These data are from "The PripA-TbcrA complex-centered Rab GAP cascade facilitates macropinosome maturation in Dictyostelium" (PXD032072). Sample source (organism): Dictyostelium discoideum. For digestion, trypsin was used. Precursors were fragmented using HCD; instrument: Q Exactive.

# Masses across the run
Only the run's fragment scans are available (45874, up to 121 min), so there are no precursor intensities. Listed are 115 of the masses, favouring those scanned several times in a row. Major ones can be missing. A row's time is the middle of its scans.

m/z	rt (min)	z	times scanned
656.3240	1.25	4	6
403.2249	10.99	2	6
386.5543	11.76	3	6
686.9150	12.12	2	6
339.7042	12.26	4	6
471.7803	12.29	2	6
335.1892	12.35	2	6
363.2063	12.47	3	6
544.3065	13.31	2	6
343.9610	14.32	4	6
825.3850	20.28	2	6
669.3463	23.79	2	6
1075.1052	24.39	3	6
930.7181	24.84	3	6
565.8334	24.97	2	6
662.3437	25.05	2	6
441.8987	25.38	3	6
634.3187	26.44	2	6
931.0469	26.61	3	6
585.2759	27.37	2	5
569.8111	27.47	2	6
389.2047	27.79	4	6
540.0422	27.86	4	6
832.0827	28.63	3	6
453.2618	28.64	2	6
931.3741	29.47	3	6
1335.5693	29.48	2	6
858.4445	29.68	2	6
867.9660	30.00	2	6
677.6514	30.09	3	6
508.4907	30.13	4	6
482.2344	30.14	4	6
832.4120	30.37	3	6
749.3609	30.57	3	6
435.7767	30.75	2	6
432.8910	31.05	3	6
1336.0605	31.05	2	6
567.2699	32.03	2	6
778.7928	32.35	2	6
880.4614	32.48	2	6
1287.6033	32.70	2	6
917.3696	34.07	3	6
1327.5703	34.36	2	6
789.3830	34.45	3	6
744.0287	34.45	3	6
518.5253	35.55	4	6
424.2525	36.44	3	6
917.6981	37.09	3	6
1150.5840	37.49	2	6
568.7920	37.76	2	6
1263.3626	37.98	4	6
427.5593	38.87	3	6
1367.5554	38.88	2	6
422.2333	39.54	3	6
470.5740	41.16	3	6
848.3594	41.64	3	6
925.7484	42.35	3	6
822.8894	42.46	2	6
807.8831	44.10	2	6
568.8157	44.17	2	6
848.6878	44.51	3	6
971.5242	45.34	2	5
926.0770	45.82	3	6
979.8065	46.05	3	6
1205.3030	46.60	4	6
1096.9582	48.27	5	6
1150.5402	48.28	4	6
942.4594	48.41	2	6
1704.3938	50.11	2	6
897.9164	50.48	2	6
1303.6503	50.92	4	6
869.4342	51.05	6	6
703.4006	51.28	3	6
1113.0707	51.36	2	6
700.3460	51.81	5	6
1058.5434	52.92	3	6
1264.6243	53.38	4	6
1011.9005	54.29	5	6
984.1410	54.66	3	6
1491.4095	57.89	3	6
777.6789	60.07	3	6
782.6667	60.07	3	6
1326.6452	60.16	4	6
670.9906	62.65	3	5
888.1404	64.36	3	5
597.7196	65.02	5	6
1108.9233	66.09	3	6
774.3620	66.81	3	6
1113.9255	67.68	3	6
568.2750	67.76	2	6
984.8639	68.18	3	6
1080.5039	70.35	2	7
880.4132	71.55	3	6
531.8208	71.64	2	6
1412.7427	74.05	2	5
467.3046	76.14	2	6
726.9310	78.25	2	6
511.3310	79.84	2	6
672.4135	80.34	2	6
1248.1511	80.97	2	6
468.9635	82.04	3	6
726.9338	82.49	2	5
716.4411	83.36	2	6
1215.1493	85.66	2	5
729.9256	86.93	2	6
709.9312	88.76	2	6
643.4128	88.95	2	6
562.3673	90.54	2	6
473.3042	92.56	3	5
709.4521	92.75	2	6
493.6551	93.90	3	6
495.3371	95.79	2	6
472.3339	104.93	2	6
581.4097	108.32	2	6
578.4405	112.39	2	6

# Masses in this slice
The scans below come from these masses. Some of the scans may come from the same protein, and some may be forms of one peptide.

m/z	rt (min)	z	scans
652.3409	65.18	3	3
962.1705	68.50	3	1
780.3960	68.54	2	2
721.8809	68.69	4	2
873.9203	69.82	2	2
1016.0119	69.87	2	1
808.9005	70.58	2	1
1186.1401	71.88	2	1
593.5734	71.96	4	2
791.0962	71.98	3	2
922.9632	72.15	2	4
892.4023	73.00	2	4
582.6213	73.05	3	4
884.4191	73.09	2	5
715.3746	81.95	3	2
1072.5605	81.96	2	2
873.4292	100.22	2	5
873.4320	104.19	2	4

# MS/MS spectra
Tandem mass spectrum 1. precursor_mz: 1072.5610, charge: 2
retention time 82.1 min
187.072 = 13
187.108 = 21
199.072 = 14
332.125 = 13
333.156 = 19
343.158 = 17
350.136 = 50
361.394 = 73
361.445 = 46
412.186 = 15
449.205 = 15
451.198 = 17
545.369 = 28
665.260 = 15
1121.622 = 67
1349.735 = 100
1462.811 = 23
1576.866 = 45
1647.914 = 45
Candidate: EGYFANIDINSLFDK(cm)VIK
Conf.: outside chance, 35%
Source protein: PH domain-containing protein DDB_G0275795 (DDB_G0275795, Q1ZXL0), if the peptide is right
Ion assignments:
* 1349.74 = y11
* 1121.62 = y9
* 350.14 = b3
* 1576.87 = y13
* 1647.91 = y14
* 545.37 = y4
* 1462.81 = y12
* 333.16 = internal-FAN
* 665.26 = b6-NH3
* 449.21 = internal-FDK(cm)
* 187.07 = b2
* 332.13 = b3-H2O

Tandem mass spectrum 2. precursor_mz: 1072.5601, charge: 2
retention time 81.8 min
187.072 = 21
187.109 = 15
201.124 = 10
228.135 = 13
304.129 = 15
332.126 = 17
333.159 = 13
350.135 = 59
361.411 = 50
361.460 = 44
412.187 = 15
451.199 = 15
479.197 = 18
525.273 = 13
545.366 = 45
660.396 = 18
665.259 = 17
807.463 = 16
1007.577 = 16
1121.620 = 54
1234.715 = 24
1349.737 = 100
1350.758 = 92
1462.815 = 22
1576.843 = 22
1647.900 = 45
Candidate: EGYFANIDINSLFDK(cm)VIK
Conf.: favoured, 65%
Runners-up: EGYFANIDINSLFDKVIK(cm), outside chance, 10%
Too few site-determining ions to place the modification firmly.
Source protein: PH domain-containing protein DDB_G0275795 (DDB_G0275795, Q1ZXL0), if the peptide is right
Ion assignments (top candidate):
* 1349.74 = y11
* 350.14 = b3
* 1121.62 = y9
* 545.37 = y4
* 1647.90 = y14
* 1234.72 = y10
* 1576.84 = y13
* 1462.82 = y12
* 187.07 = b2
* 479.20 = b4-H2O
* 660.40 = y5
* 332.13 = b3-H2O
* 665.26 = b6-NH3
* 1007.58 = y8
* 807.46 = y6
* 228.14 = internal-NI
* 333.16 = internal-FAN
* 201.12 = internal-SL

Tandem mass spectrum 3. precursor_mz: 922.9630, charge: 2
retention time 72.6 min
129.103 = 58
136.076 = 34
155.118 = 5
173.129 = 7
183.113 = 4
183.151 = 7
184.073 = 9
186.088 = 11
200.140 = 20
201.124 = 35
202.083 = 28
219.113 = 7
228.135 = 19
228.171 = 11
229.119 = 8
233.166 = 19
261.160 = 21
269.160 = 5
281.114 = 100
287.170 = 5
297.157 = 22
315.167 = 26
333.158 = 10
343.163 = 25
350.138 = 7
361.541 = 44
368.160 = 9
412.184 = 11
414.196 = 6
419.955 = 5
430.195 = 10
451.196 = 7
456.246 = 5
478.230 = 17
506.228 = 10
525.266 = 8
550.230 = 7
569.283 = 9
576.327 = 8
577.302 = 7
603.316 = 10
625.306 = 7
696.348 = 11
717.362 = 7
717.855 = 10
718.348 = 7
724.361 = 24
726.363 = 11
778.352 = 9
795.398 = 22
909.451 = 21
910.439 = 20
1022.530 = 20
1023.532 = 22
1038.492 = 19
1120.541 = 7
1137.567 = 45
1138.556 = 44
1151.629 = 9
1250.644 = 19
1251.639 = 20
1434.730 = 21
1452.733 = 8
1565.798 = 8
Candidate: VKEGYFANIDINSLFD
Conf.: secure, 99%
Source protein: PH domain-containing protein DDB_G0275795 (DDB_G0275795, Q1ZXL0)
Ion assignments:
* 281.11 = y2
* 1137.57 = b10
* 136.08 = immonium Y
* 315.17 = internal-KEG
* 343.16 = internal-NID
* 724.36 = b6
* 1023.53 = b9 isotope
* 297.16 = internal-KEG-H2O
* 795.40 = b7
* 909.45 = b8
* 1022.53 = b9
* 1251.64 = b11 isotope
* 1250.64 = b11
* 478.23 = internal-KEGY
* 228.17 = b2
* 726.36 = b13(2+)
* 430.20 = internal-DINS
* 717.86 = b13-NH3(2+)
* 333.16 = internal-FAN
* 368.16 = internal-GYF
* 569.28 = b10(2+)
* 1120.54 = b10-NH3
* 350.14 = internal-EGY
* 717.36 = b13-H2O(2+)
* 577.30 = b5
* 456.25 = internal-NIDI

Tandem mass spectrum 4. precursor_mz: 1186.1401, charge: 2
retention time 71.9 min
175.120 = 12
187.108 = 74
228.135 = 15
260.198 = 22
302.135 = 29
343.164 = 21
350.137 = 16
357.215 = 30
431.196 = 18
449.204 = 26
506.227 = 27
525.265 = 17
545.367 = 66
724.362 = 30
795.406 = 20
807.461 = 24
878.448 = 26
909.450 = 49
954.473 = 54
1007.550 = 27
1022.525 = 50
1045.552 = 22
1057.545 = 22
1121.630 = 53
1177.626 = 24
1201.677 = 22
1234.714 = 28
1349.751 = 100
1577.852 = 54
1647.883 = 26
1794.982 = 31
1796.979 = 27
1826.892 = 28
Compared with scan 3, the neutral mass is about 526.35 Da heavier. Shared peaks include that scan's b6, b7, b8 and b9. Moved by the same mass: that scan's y2 to 807.46 (y6 here).
Candidate: VKEGYFANIDINSLFDK(cm)VIK
Conf.: favoured, 70%
Source protein: PH domain-containing protein DDB_G0275795 (DDB_G0275795, Q1ZXL0), if the peptide is right
Ion assignments:
* 1349.75 = y11
* 545.37 = y4
* 1121.63 = y9
* 1022.53 = b9
* 909.45 = b8
* 1794.98 = y15
* 357.22 = b3
* 724.36 = b6
* 302.14 = internal-DK(cm)
* 1234.71 = y10
* 1826.89 = b16
* 449.20 = internal-FDK(cm)
* 1647.88 = y14
* 807.46 = y6
* 1177.63 = prec-NH3(2+)
* 260.20 = y2
* 343.16 = internal-NID
* 795.41 = b7
* 350.14 = internal-EGY
* 228.14 = internal-NI

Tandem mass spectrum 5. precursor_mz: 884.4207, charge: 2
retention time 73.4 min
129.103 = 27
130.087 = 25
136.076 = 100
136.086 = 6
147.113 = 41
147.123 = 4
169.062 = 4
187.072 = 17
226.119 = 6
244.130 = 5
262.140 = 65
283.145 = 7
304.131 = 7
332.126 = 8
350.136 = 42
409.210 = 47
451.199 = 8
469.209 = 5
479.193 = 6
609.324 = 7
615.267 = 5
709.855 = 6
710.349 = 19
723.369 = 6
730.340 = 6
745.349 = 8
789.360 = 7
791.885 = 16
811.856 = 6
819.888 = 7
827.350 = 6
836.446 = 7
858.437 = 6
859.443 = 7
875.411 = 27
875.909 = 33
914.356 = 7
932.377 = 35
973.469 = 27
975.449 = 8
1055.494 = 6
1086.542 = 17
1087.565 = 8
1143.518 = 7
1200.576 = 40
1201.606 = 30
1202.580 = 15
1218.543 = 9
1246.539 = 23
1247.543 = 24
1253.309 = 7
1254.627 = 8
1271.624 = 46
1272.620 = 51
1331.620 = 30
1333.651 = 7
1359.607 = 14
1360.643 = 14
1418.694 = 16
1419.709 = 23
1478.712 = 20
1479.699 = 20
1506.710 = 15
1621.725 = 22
Candidate: EGYFANIDINSLFDK and a sodium ion in place of a proton (+21.982 Da), position not fixed by the fragments
Conf.: probable, 90%
Source protein: PH domain-containing protein DDB_G0275795 (DDB_G0275795, Q1ZXL0)
Ion assignments:
* 136.08 = immonium Y
* 262.14 = y2
* 1272.62 = y11 isotope
* 409.21 = y3
* 1271.62 = y11
* 350.14 = b3
* 147.11 = y1
* 1200.58 = y10
* 932.38 = b8
* 875.91 = prec-NH3(2+)
* 1331.62 = a12
* 875.41 = prec-H2O(2+)
* 973.47 = y8
* 129.10 = y1-H2O
* 130.09 = y1-NH3
* 1247.54 = b11 isotope
* 1246.54 = b11
* 1419.71 = y12 isotope
* 1621.73 = b14
* 187.07 = b2
* 1086.54 = y9
* 1418.69 = y12
* 1506.71 = b13
* 1359.61 = b12
* 1218.54 = a11
* 332.13 = b3-H2O
* 836.45 = y7
* 609.32 = y5
* 914.36 = b8-H2O
* 819.89 = y14(2+)
* 709.86 = y12(2+)
* 479.19 = b4-H2O
* 723.37 = y6
* 244.13 = y2-H2O
* 169.06 = b2-H2O

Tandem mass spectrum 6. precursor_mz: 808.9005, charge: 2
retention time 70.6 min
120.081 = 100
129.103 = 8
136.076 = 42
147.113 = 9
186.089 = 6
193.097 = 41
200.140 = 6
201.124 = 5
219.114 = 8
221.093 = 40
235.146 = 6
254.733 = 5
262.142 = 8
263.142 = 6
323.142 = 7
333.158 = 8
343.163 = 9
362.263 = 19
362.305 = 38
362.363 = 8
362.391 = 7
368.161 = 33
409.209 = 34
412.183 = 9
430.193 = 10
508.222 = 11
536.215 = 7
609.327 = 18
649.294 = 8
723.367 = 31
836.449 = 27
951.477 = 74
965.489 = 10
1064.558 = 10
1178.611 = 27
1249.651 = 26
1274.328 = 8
Against scan 5, this peptide measures about 151.04 Da lighter. Recurring here: scan 5's y1, y2, y3, y5, y6 and y7.
Candidate: GYFANIDINSLFDK
Conf.: probable, 90%
Source protein: PH domain-containing protein DDB_G0275795 (DDB_G0275795, Q1ZXL0)
Ion assignments:
* 120.08 = immonium F
* 951.48 = y8
* 136.08 = immonium Y
* 193.10 = a2
* 221.09 = b2
* 409.21 = y3
* 368.16 = b3
* 723.37 = y6
* 836.45 = y7
* 1178.61 = y10
* 1249.65 = y11
* 609.33 = y5
* 1064.56 = y9
* 430.19 = internal-DINS
* 147.11 = y1
* 343.16 = internal-NID
* 219.11 = internal-FA
* 333.16 = internal-FAN
* 262.14 = y2
* 649.29 = b6-NH3
* 129.10 = y1-H2O
* 536.22 = b5-NH3
* 186.09 = internal-AN
* 201.12 = internal-SL

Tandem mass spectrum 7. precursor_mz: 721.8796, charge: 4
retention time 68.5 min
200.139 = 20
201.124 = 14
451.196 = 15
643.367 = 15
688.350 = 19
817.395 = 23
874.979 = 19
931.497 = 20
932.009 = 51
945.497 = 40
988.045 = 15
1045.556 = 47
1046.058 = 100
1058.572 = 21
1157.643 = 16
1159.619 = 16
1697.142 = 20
Candidate: EGYFANIDINSLFDKVIKENVHYR
Conf.: probable, 90%
Source protein: PH domain-containing protein DDB_G0275795 (DDB_G0275795, Q1ZXL0)
Ion assignments:
* 1046.06 = y17(2+) isotope
* 1045.56 = y17(2+)
* 945.50 = y7
* 817.40 = y6
* 1058.57 = y8
* 931.50 = y15(2+)
* 688.35 = y5
* 1157.64 = y9
* 643.37 = y10(2+)
* 988.05 = y16(2+)
* 201.12 = internal-SL

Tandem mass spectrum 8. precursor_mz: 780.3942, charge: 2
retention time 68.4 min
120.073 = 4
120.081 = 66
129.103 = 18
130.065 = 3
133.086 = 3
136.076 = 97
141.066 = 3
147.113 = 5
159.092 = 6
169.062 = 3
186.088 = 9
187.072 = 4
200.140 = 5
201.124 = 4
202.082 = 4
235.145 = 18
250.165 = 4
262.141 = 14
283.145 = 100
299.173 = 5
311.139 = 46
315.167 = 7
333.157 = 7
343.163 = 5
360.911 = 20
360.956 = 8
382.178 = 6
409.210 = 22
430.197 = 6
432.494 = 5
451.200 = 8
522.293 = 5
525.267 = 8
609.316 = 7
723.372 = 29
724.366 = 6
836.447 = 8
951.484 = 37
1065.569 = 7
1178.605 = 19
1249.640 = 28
Relative to scan 6, the neutral mass is about 57.01 Da lighter. Recurring here: that scan's y2, y3, y5, y6, y7, y8, y10 and y11.
Candidate: YFANIDINSLFDK
Conf.: secure, 99%
Source protein: PH domain-containing protein DDB_G0275795 (DDB_G0275795, Q1ZXL0)
Ion assignments:
* 283.15 = a2
* 136.08 = immonium Y
* 120.08 = immonium F
* 311.14 = b2
* 951.48 = y8
* 723.37 = y6
* 1249.64 = y11
* 409.21 = y3
* 1178.61 = y10
* 129.10 = y1-H2O
* 262.14 = y2
* 186.09 = internal-AN
* 836.45 = y7
* 333.16 = internal-FAN
* 609.32 = y5
* 315.17 = internal-INS
* 382.18 = b3
* 430.20 = internal-DINS
* 522.29 = y4
* 343.16 = internal-NID
* 299.17 = internal-ANI
* 147.11 = y1
* 201.12 = internal-SL
* 202.08 = internal-NS

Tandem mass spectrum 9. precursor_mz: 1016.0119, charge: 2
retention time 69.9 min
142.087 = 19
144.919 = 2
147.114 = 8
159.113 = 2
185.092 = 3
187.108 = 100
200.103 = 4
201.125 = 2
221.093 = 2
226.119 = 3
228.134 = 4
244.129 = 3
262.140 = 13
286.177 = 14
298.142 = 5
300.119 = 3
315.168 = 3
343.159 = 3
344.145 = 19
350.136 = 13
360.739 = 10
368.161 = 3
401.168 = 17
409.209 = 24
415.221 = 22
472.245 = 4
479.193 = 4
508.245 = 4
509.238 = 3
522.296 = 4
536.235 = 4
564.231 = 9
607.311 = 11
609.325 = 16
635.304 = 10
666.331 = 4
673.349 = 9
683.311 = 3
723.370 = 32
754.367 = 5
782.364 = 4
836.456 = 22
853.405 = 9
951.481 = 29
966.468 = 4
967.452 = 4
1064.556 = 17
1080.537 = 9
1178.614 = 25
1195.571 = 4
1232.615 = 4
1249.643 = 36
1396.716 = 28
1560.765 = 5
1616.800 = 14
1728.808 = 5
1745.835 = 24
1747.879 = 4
Relative to scan 6, the neutral mass is about 414.22 Da heavier. Shared peaks include scan 6's y3, y5, y6, y7, y8, y9, y10 and y11. Moved by the same mass: that scan's b2 to 635.30 (b5 here).
Candidate: VK(cm)EGYFANIDINSLFDK
Conf.: favoured, 75%
Source protein: PH domain-containing protein DDB_G0275795 (DDB_G0275795, Q1ZXL0), if the peptide is right
Ion assignments:
* 1249.64 = y11
* 723.37 = y6
* 951.48 = y8
* 1396.72 = y12
* 1178.61 = y10
* 409.21 = y3
* 1745.84 = y15
* 415.22 = b3
* 836.46 = y7
* 1064.56 = y9
* 609.33 = y5
* 1616.80 = y14
* 286.18 = b2
* 350.14 = internal-EGY
* 262.14 = y2
* 607.31 = a5
* 635.30 = b5
* 853.41 = b7
* 1080.54 = b9
* 147.11 = y1
* 1728.81 = y15-NH3
* 782.36 = b6
* 522.30 = y4
* 967.45 = b8
* 536.24 = internal-K(cm)EGY
* 472.25 = b4
* 1232.62 = y11-NH3
* 1195.57 = b10
* 228.13 = internal-NI
* 966.47 = y16(2+)
* 343.16 = internal-NID
* 244.13 = y2-H2O
* 368.16 = internal-GYF
* 315.17 = internal-INS
* 221.09 = internal-GY
* 201.13 = internal-SL

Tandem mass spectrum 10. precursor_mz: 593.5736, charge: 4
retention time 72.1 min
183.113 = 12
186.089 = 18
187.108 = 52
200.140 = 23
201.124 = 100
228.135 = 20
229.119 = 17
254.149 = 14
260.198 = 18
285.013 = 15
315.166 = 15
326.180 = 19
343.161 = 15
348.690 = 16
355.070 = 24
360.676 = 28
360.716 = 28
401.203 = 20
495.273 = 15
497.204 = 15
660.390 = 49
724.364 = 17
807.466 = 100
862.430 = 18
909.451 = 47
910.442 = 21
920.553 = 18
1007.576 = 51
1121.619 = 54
Candidate: VKEGYFANIDINSLFDK(cm)VIK
Conf.: outside chance, 35%
Source protein: PH domain-containing protein DDB_G0275795 (DDB_G0275795, Q1ZXL0), if the peptide is right
Ion assignments:
* 807.47 = y6
* 201.12 = internal-SL
* 1121.62 = y9
* 1007.58 = y8
* 660.39 = y5
* 909.45 = b8
* 200.14 = internal-NI-CO
* 401.20 = internal-DK(cm)V
* 228.14 = internal-NI
* 186.09 = internal-AN
* 260.20 = y2
* 920.55 = y7
* 724.36 = b6
* 229.12 = internal-ID
* 343.16 = internal-NID
* 497.20 = internal-EGYF
* 315.17 = internal-KEG
* 183.11 = internal-SL-H2O

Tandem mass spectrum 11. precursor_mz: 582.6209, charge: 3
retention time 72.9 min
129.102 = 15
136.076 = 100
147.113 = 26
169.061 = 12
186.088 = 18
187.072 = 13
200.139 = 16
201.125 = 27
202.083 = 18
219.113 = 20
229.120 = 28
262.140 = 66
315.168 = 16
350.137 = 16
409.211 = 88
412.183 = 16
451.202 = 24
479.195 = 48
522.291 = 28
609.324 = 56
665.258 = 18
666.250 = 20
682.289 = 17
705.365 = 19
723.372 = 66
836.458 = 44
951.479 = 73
Against scan 5, this peptide measures about 21.99 Da lighter. Shared peaks include scan 5's b2, b3, y1, y2, y3, y5, y6 and y7. Shifted by that mass: that scan's y8 to 951.48.
Candidate: EGYFANIDINSLFDK
Conf.: secure, 99%
Source protein: PH domain-containing protein DDB_G0275795 (DDB_G0275795, Q1ZXL0)
Ion assignments:
* 136.08 = immonium Y
* 409.21 = y3
* 951.48 = y8
* 262.14 = y2
* 723.37 = y6
* 609.32 = y5
* 479.20 = b4-H2O
* 836.46 = y7
* 522.29 = y4
* 229.12 = internal-ID
* 201.13 = internal-SL
* 147.11 = y1
* 219.11 = internal-FA
* 705.37 = y6-H2O
* 186.09 = internal-AN
* 665.26 = b6-NH3
* 202.08 = internal-NS
* 682.29 = b6
* 315.17 = internal-INS
* 350.14 = b3
* 129.10 = y1-H2O
* 187.07 = b2
* 169.06 = b2-H2O

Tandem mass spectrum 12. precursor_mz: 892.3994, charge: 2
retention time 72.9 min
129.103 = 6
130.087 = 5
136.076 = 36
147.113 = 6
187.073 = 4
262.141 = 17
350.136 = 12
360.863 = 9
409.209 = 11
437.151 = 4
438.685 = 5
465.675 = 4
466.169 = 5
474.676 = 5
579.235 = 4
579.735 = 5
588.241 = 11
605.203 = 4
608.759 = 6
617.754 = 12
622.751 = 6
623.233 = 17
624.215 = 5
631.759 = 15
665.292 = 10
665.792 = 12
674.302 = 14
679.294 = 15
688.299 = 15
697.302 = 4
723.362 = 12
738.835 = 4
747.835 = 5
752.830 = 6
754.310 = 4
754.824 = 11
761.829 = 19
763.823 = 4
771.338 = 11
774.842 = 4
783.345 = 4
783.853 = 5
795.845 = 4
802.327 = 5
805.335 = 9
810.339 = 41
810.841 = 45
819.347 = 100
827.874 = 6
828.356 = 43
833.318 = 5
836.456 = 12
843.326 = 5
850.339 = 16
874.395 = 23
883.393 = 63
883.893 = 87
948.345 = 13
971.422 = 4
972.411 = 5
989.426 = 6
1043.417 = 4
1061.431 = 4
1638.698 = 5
Against scan 11, this peptide measures about 37.94 Da heavier. Shared peaks include scan 11's b2, b3, y1, y2, y3, y6 and y7. Moved by the same mass: that scan's y8 to 989.43.
Candidate: EGYFANIDINSLFDK, carrying a calcium ion in place of two protons (+37.947 Da) at an undetermined site
Conf.: probable, 90%
Source protein: PH domain-containing protein DDB_G0275795 (DDB_G0275795, Q1ZXL0)
Ion assignments:
* 883.89 = prec-NH3(2+)
* 883.39 = prec-H2O(2+)
* 136.08 = immonium Y
* 262.14 = y2
* 948.35 = b8
* 723.36 = y6
* 836.46 = y7
* 350.14 = b3
* 409.21 = y3
* 129.10 = y1-H2O
* 147.11 = y1
* 827.87 = y14(2+)
* 989.43 = y8
* 130.09 = y1-NH3
* 972.41 = y8-NH3
* 1043.42 = b9-H2O
* 1061.43 = b9
* 971.42 = y8-H2O
* 187.07 = b2

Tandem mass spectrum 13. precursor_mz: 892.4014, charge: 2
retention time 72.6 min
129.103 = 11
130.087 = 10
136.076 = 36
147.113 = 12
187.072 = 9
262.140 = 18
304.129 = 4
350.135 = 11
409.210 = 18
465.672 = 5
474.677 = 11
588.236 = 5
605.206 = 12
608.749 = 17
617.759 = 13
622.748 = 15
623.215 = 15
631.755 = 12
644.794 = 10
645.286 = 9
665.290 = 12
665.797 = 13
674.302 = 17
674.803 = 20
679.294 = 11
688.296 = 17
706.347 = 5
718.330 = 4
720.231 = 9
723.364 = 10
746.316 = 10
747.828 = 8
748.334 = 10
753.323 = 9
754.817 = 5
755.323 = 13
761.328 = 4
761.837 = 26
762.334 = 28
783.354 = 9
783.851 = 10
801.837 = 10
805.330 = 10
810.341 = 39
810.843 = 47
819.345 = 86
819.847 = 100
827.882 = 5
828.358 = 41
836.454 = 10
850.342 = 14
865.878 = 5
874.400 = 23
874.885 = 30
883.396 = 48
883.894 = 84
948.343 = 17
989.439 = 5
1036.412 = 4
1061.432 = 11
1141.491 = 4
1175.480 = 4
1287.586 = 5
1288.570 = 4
The same precursor as scan 12 and at about the same time. Shared peaks include that scan's b9, y1, y2, y3, y6, y7, y8 and y14(2+).
Candidate: EGYFANIDINSLFDK, carrying a calcium ion in place of two protons (+37.947 Da) at an undetermined site
Conf.: probable, 90%
Source protein: PH domain-containing protein DDB_G0275795 (DDB_G0275795, Q1ZXL0)
Ion assignments:
* 883.89 = prec-NH3(2+)
* 883.40 = prec-H2O(2+)
* 136.08 = immonium Y
* 409.21 = y3
* 262.14 = y2
* 948.34 = b8
* 147.11 = y1
* 350.14 = b3
* 129.10 = y1-H2O
* 1061.43 = b9
* 836.45 = y7
* 130.09 = y1-NH3
* 723.36 = y6
* 187.07 = b2
* 827.88 = y14(2+)
* 1287.59 = y11
* 706.35 = y6-NH3
* 989.44 = y8
* 1175.48 = b10

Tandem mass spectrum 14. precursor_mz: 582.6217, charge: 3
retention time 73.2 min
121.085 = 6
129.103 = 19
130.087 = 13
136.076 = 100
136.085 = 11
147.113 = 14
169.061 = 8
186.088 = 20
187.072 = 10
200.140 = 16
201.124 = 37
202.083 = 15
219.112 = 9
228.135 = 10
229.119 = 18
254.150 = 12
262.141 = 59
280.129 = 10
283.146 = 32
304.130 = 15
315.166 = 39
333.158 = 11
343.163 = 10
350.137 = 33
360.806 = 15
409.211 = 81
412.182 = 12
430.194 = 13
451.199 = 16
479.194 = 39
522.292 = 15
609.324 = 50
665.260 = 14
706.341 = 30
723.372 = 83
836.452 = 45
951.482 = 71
Same precursor as scan 11 and at about the same time. The peaks in common include scan 11's y1, y2, y3, y4, y5, y6, y7 and y8.
Candidate: EGYFANIDINSLFDK
Conf.: secure, 99%
Source protein: PH domain-containing protein DDB_G0275795 (DDB_G0275795, Q1ZXL0)
Ion assignments:
* 136.08 = immonium Y
* 723.37 = y6
* 409.21 = y3
* 951.48 = y8
* 262.14 = y2
* 609.32 = y5
* 836.45 = y7
* 315.17 = internal-INS
* 479.19 = b4-H2O
* 201.12 = internal-SL
* 350.14 = b3
* 706.34 = y6-NH3
* 186.09 = internal-AN
* 129.10 = y1-H2O
* 229.12 = internal-ID
* 200.14 = internal-NI-CO
* 202.08 = internal-NS
* 522.29 = y4
* 147.11 = y1
* 665.26 = b6-NH3
* 130.09 = y1-NH3
* 430.19 = internal-DINS
* 333.16 = internal-FAN
* 187.07 = b2
* 343.16 = internal-NID
* 228.14 = internal-NI
* 219.11 = internal-FA
* 169.06 = b2-H2O

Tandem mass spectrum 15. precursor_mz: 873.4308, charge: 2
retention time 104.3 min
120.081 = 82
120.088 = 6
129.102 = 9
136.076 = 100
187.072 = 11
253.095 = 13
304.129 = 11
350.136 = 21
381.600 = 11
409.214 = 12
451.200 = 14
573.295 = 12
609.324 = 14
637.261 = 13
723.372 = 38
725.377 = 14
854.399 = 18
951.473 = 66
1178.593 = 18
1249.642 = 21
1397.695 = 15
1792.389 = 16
Same neutral mass as scan 14, in a different charge state, but 31 min later. The peaks in common include that scan's b2, b3, y3, y5, y6 and y8.
Candidate: EGYFANIDINSLFDK
Conf.: secure, 99%
Source protein: PH domain-containing protein DDB_G0275795 (DDB_G0275795, Q1ZXL0)
Ion assignments:
* 136.08 = immonium Y
* 120.08 = immonium F
* 951.47 = y8
* 723.37 = y6
* 350.14 = b3
* 1249.64 = y11
* 1178.59 = y10
* 609.32 = y5
* 409.21 = y3
* 187.07 = b2
* 129.10 = y1-H2O

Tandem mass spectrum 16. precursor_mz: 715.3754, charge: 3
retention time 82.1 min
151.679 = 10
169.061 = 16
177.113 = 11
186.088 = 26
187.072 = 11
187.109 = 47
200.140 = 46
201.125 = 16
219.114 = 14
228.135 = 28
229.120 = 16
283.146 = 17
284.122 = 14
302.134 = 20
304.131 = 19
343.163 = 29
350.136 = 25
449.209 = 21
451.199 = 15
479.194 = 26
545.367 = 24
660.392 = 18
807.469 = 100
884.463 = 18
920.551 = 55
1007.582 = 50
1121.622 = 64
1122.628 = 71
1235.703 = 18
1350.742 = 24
Candidate: EGYFANIDINSLFDK(cm)VIK
Conf.: outside chance, 30%
Runners-up: EGYFANIDINSLFDKVIK(cm), outside chance, 10%
Too few site-determining ions to place the modification firmly.
Source protein: PH domain-containing protein DDB_G0275795 (DDB_G0275795, Q1ZXL0), if the peptide is right
Ion assignments (top candidate):
* 807.47 = y6
* 1122.63 = y9 isotope
* 1121.62 = y9
* 920.55 = y7
* 1007.58 = y8
* 200.14 = internal-NI-CO
* 343.16 = internal-NID
* 228.14 = internal-NI
* 186.09 = internal-AN
* 479.19 = b4-H2O
* 350.14 = b3
* 545.37 = y4
* 302.13 = internal-DK(cm)
* 660.39 = y5
* 201.13 = internal-SL
* 229.12 = internal-ID
* 169.06 = b2-H2O
* 219.11 = internal-FA
* 187.07 = b2

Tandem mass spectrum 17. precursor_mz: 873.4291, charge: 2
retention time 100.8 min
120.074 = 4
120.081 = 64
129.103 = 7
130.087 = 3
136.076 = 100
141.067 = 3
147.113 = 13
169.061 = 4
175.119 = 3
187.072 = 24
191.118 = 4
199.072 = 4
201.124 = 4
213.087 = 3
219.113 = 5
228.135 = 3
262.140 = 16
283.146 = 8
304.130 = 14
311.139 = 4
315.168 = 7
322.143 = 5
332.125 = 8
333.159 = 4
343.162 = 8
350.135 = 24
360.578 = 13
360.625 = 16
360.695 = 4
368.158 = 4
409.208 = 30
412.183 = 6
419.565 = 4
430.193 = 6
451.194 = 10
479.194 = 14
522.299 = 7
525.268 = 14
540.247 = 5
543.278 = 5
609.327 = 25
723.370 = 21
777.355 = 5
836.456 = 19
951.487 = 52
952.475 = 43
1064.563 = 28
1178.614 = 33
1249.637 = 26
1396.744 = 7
The same neutral mass as scan 14, at another charge, but 28 min later. Recurring here: that scan's y1, y2, y3, y4, y5, y6, y7 and y8.
Candidate: EGYFANIDINSLFDK
Conf.: secure, 99%
Source protein: PH domain-containing protein DDB_G0275795 (DDB_G0275795, Q1ZXL0)
Ion assignments:
* 136.08 = immonium Y
* 120.08 = immonium F
* 951.49 = y8
* 1178.61 = y10
* 409.21 = y3
* 1064.56 = y9
* 1249.64 = y11
* 609.33 = y5
* 350.14 = b3
* 187.07 = b2
* 723.37 = y6
* 836.46 = y7
* 262.14 = y2
* 479.19 = b4-H2O
* 147.11 = y1
* 332.13 = b3-H2O
* 343.16 = internal-NID
* 283.15 = internal-YF-CO
* 315.17 = internal-INS
* 129.10 = y1-H2O
* 522.30 = y4
* 430.19 = internal-DINS
* 777.36 = b7-H2O
* 219.11 = internal-FA
* 322.14 = a3
* 333.16 = internal-FAN
* 191.12 = internal-FA-CO
* 169.06 = b2-H2O
* 201.12 = internal-SL
* 311.14 = internal-YF
* 228.14 = internal-NI
* 130.09 = y1-NH3

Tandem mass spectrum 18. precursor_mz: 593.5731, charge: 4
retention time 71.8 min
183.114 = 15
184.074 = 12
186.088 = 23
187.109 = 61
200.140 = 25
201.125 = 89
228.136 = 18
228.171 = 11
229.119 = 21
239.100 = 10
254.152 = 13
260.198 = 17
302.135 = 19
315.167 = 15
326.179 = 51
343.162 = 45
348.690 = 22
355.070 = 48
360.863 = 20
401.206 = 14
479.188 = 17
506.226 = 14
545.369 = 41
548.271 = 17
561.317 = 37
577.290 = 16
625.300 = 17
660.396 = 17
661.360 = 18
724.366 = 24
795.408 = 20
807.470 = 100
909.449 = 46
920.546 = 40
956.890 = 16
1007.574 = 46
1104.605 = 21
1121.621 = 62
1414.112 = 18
Against scan 3, the neutral mass is about 526.35 Da heavier. Recurring here: scan 3's b2, b5, b6, b7 and b8. Moved by the same mass: scan 3's y2 to 807.47 (y6 here).
Candidate: VKEGYFANIDINSLFDK(cm)VIK
Conf.: favoured, 70%
Source protein: PH domain-containing protein DDB_G0275795 (DDB_G0275795, Q1ZXL0), if the peptide is right
Ion assignments:
* 807.47 = y6
* 201.13 = internal-SL
* 1121.62 = y9
* 909.45 = b8
* 1007.57 = y8
* 343.16 = internal-NID
* 545.37 = y4
* 920.55 = y7
* 561.32 = y9(2+)
* 200.14 = internal-NI-CO
* 724.37 = b6
* 186.09 = internal-AN
* 229.12 = internal-ID
* 1104.61 = y9-NH3
* 795.41 = b7
* 302.14 = internal-DK(cm)
* 228.14 = internal-NI
* 660.40 = y5
* 548.27 = internal-FDK(cm)V
* 260.20 = y2
* 577.29 = b5
* 183.11 = internal-SL-H2O
* 315.17 = internal-KEG
* 401.21 = internal-DK(cm)V
* 228.17 = b2

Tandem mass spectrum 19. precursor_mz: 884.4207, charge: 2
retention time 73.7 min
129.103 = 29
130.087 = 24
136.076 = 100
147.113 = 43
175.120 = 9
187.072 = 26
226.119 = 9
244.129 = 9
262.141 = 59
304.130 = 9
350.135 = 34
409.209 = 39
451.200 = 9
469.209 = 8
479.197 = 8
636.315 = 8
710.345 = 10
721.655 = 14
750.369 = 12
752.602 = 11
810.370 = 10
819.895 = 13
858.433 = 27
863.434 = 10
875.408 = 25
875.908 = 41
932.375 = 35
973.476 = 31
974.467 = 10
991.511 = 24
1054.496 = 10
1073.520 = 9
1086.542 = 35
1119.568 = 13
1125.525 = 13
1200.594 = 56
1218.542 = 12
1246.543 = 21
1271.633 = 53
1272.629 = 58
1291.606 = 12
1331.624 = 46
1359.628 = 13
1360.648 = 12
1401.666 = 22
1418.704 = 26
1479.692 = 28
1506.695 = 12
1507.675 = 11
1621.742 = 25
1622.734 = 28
Same precursor as scan 5 and at about the same time. Recurring here: that scan's y2, y3, y8, y9, y10, y11, y12 and y14(2+).
Candidate: EGYFANIDINSLFDK and a sodium ion in place of a proton (+21.982 Da), position not fixed by the fragments
Conf.: probable, 90%
Source protein: PH domain-containing protein DDB_G0275795 (DDB_G0275795, Q1ZXL0)
Ion assignments:
* 136.08 = immonium Y
* 262.14 = y2
* 1272.63 = y11 isotope
* 1200.59 = y10
* 1271.63 = y11
* 1331.62 = a12
* 147.11 = y1
* 875.91 = prec-NH3(2+)
* 409.21 = y3
* 932.38 = b8
* 1086.54 = y9
* 350.14 = b3
* 973.48 = y8
* 129.10 = y1-H2O
* 1622.73 = b14 isotope
* 187.07 = b2
* 1418.70 = y12
* 1621.74 = b14
* 875.41 = prec-H2O(2+)
* 130.09 = y1-NH3
* 1401.67 = y12-NH3
* 1246.54 = b11
* 1359.63 = b12
* 819.90 = y14(2+)
* 1218.54 = a11
* 1506.70 = b13
* 244.13 = y2-H2O
* 636.32 = y11(2+)
* 479.20 = b4-H2O

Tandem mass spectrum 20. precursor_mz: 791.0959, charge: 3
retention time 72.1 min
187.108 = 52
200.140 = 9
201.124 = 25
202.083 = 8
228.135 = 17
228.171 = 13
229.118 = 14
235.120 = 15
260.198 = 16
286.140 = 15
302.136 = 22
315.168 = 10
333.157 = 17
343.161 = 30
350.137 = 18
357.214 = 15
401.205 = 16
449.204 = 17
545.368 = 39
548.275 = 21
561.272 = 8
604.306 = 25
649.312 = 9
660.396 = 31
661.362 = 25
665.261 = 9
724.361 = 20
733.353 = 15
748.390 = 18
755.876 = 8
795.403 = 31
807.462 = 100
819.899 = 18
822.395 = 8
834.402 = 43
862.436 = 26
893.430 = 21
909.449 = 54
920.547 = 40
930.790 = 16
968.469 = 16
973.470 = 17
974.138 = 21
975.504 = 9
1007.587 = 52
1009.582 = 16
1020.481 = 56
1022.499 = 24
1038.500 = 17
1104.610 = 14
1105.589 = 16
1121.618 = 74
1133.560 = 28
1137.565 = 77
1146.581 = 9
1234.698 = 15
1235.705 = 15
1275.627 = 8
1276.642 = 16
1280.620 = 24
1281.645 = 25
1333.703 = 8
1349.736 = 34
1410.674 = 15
Relative to scan 3, the neutral mass is about 526.35 Da heavier. Shared peaks include scan 3's b2, b6, b7, b8 and b10. Shifted by that mass: scan 3's y2 to 807.46 (y6 here).
Candidate: VKEGYFANIDINSLFDK(cm)VIK
Conf.: favoured, 70%
Source protein: PH domain-containing protein DDB_G0275795 (DDB_G0275795, Q1ZXL0), if the peptide is right
Ion assignments:
* 807.46 = y6
* 1137.57 = b10
* 1121.62 = y9
* 909.45 = b8
* 1007.59 = y8
* 920.55 = y7
* 545.37 = y4
* 1349.74 = y11
* 660.40 = y5
* 795.40 = b7
* 343.16 = internal-NID
* 201.12 = internal-SL
* 302.14 = internal-DK(cm)
* 548.28 = internal-FDK(cm)V
* 724.36 = b6
* 350.14 = internal-EGY
* 449.20 = internal-FDK(cm)
* 228.14 = internal-NI
* 333.16 = internal-FAN
* 260.20 = y2
* 401.21 = internal-DK(cm)V
* 357.21 = b3
* 1235.71 = y10 isotope
* 1234.70 = y10
* 229.12 = internal-ID
* 1104.61 = y9-NH3
* 228.17 = b2
* 315.17 = internal-KEG
* 200.14 = internal-NI-CO
* 202.08 = internal-NS

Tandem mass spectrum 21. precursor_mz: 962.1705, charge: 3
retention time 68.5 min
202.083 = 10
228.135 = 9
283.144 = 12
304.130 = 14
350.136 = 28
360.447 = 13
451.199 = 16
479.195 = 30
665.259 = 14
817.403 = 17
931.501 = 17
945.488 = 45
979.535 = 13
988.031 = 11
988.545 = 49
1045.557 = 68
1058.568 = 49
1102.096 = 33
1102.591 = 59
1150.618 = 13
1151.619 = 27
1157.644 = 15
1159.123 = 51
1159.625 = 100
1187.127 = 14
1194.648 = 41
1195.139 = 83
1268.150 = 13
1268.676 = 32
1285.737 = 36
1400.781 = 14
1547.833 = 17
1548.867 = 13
Same neutral mass as scan 7, at another charge and at about the same time. Recurring here: that scan's y6, y7, y8, y9, y15(2+), y16(2+) and y17(2+).
Candidate: EGYFANIDINSLFDKVIKENVHYR
Conf.: secure, 99%
Source protein: PH domain-containing protein DDB_G0275795 (DDB_G0275795, Q1ZXL0)
Ion assignments:
* 1159.63 = y19(2+) isotope
* 1195.14 = y20(2+) isotope
* 1045.56 = y17(2+)
* 1102.59 = y18(2+) isotope
* 1159.12 = y19(2+)
* 1058.57 = y8
* 945.49 = y7
* 1194.65 = y20(2+)
* 1285.74 = y10
* 1102.10 = y18(2+)
* 479.20 = b4-H2O
* 350.14 = b3
* 931.50 = y15(2+)
* 1547.83 = y12
* 817.40 = y6
* 1157.64 = y9
* 1400.78 = y11
* 665.26 = b6-NH3
* 979.54 = y16-NH3(2+)
* 1150.62 = y19-NH3(2+)
* 1268.15 = y21(2+)
* 988.03 = y16(2+)
* 202.08 = internal-NS
* 228.14 = internal-NI

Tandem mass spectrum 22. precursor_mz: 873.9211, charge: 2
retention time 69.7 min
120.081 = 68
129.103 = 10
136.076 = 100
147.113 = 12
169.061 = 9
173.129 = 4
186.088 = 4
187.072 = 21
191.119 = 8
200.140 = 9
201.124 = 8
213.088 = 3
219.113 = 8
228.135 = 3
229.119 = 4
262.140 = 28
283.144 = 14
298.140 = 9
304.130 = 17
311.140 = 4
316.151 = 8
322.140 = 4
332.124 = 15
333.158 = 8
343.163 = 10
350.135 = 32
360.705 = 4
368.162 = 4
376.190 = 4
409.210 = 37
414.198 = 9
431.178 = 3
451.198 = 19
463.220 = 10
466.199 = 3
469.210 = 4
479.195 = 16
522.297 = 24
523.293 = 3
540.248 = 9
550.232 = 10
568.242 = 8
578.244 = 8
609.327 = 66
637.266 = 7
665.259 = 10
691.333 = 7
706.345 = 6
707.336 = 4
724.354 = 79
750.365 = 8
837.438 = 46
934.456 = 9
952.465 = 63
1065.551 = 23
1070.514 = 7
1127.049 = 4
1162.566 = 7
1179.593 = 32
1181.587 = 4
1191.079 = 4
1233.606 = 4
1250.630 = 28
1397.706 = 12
Compared with scan 15, the neutral mass is about 0.98 Da heavier. The peaks in common include scan 15's b2, b3, y3 and y5. Shifted by that mass: scan 15's y6 to 724.35, y8 to 952.47, y10 to 1179.59, y11 to 1250.63.
Candidate: EGYFANIDIN(deam)SLFDK
Conf.: secure, 99%
Source protein: PH domain-containing protein DDB_G0275795 (DDB_G0275795, Q1ZXL0)
Ion assignments:
* 136.08 = immonium Y
* 724.35 = y6
* 120.08 = immonium F
* 609.33 = y5
* 952.47 = y8
* 837.44 = y7
* 409.21 = y3
* 1179.59 = y10
* 350.14 = b3
* 1250.63 = y11
* 262.14 = y2
* 522.30 = y4
* 1065.55 = y9
* 187.07 = b2
* 479.20 = b4-H2O
* 332.12 = b3-H2O
* 283.14 = internal-YF-CO
* 147.11 = y1
* 1397.71 = y12
* 550.23 = b5-H2O
* 129.10 = y1-H2O
* 463.22 = internal-N(deam)SLF
* 343.16 = internal-NID
* 665.26 = b6-NH3
* 414.20 = internal-ANID
* 200.14 = internal-NI-CO
* 934.46 = y8-H2O
* 298.14 = internal-IN(deam)S-H2O
* 169.06 = b2-H2O
* 540.25 = a5
* 316.15 = internal-IN(deam)S
* 333.16 = internal-FAN
* 201.12 = internal-SL
* 219.11 = internal-FA
* 191.12 = internal-FA-CO
* 568.24 = b5
* 1162.57 = y10-NH3
* 706.35 = y6-H2O
* 322.14 = a3
* 368.16 = internal-GYF
* 186.09 = internal-AN
* 376.19 = internal-LFD
* 229.12 = internal-ID
* 311.14 = internal-YF
* 1233.61 = y11-NH3
* 173.13 = internal-SL-CO
* 228.14 = internal-NI
* 431.18 = internal-DIN(deam)S

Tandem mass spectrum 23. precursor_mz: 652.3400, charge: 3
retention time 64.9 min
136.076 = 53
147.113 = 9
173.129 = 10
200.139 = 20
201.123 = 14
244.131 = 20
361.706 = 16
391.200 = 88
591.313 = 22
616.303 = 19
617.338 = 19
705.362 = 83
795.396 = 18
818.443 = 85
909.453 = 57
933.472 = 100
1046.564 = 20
Relative to scan 3, the neutral mass is about 110.09 Da heavier. Shared peaks include that scan's b7 and b8. Shifted by that mass: scan 3's y2 to 391.20 (y3 here).
Candidate: VKEGYFANIDINSLFD(-h2o)K
Conf.: probable, 90%
Source protein: PH domain-containing protein DDB_G0275795 (DDB_G0275795, Q1ZXL0)
Ion assignments:
* 933.47 = y8
* 391.20 = y3
* 818.44 = y7
* 705.36 = y6
* 909.45 = b8
* 136.08 = immonium Y
* 591.31 = y5
* 244.13 = y2
* 1046.56 = y9
* 795.40 = b7
* 201.12 = internal-SL
* 173.13 = internal-SL-CO
* 147.11 = y1

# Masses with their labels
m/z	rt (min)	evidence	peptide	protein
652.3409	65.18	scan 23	VKEGYFANIDINSLFD(-h2o)K	DDB_G0275795
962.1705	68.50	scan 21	EGYFANIDINSLFDKVIKENVHYR	DDB_G0275795
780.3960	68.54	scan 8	YFANIDINSLFDK	DDB_G0275795
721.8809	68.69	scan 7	EGYFANIDINSLFDKVIKENVHYR	DDB_G0275795
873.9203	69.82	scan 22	EGYFANIDIN(deam)SLFDK	DDB_G0275795
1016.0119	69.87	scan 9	VK(cm)EGYFANIDINSLFDK (uncertain)	DDB_G0275795, if the peptide is right
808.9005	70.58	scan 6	GYFANIDINSLFDK	DDB_G0275795
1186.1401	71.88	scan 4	VKEGYFANIDINSLFDK(cm)VIK (uncertain)	DDB_G0275795, if the peptide is right
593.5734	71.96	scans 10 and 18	VKEGYFANIDINSLFDK(cm)VIK (uncertain)	DDB_G0275795, if the peptide is right
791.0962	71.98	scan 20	VKEGYFANIDINSLFDK(cm)VIK (uncertain)	DDB_G0275795, if the peptide is right
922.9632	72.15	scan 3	VKEGYFANIDINSLFD	DDB_G0275795
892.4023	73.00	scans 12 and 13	EGYFANIDINSLFDK with a calcium ion in place of two protons (+37.947 Da); the site is not settled	DDB_G0275795
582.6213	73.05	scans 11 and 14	EGYFANIDINSLFDK	DDB_G0275795
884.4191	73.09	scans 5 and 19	EGYFANIDINSLFDK plus a sodium ion in place of a proton (+21.982 Da), site not determined	DDB_G0275795
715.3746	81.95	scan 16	EGYFANIDINSLFDK(cm)VIK (only a guess)	DDB_G0275795, if the peptide is right
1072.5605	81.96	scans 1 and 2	EGYFANIDINSLFDK(cm)VIK (uncertain)	DDB_G0275795, if the peptide is right
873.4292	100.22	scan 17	EGYFANIDINSLFDK	DDB_G0275795
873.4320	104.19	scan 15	EGYFANIDINSLFDK	DDB_G0275795

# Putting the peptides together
- Scans 3, 5, 6, 7, 8, 11, 12, 13, 14, 15, 17, 19, 21, 22 and 23: 6 peptides of PH domain-containing protein DDB_G0275795 (DDB_G0275795, Q1ZXL0). These scans cover residues 770-795 of its 808 residues. Scans 1, 2, 4, 9, 10, 16, 18 and 20 may belong here too.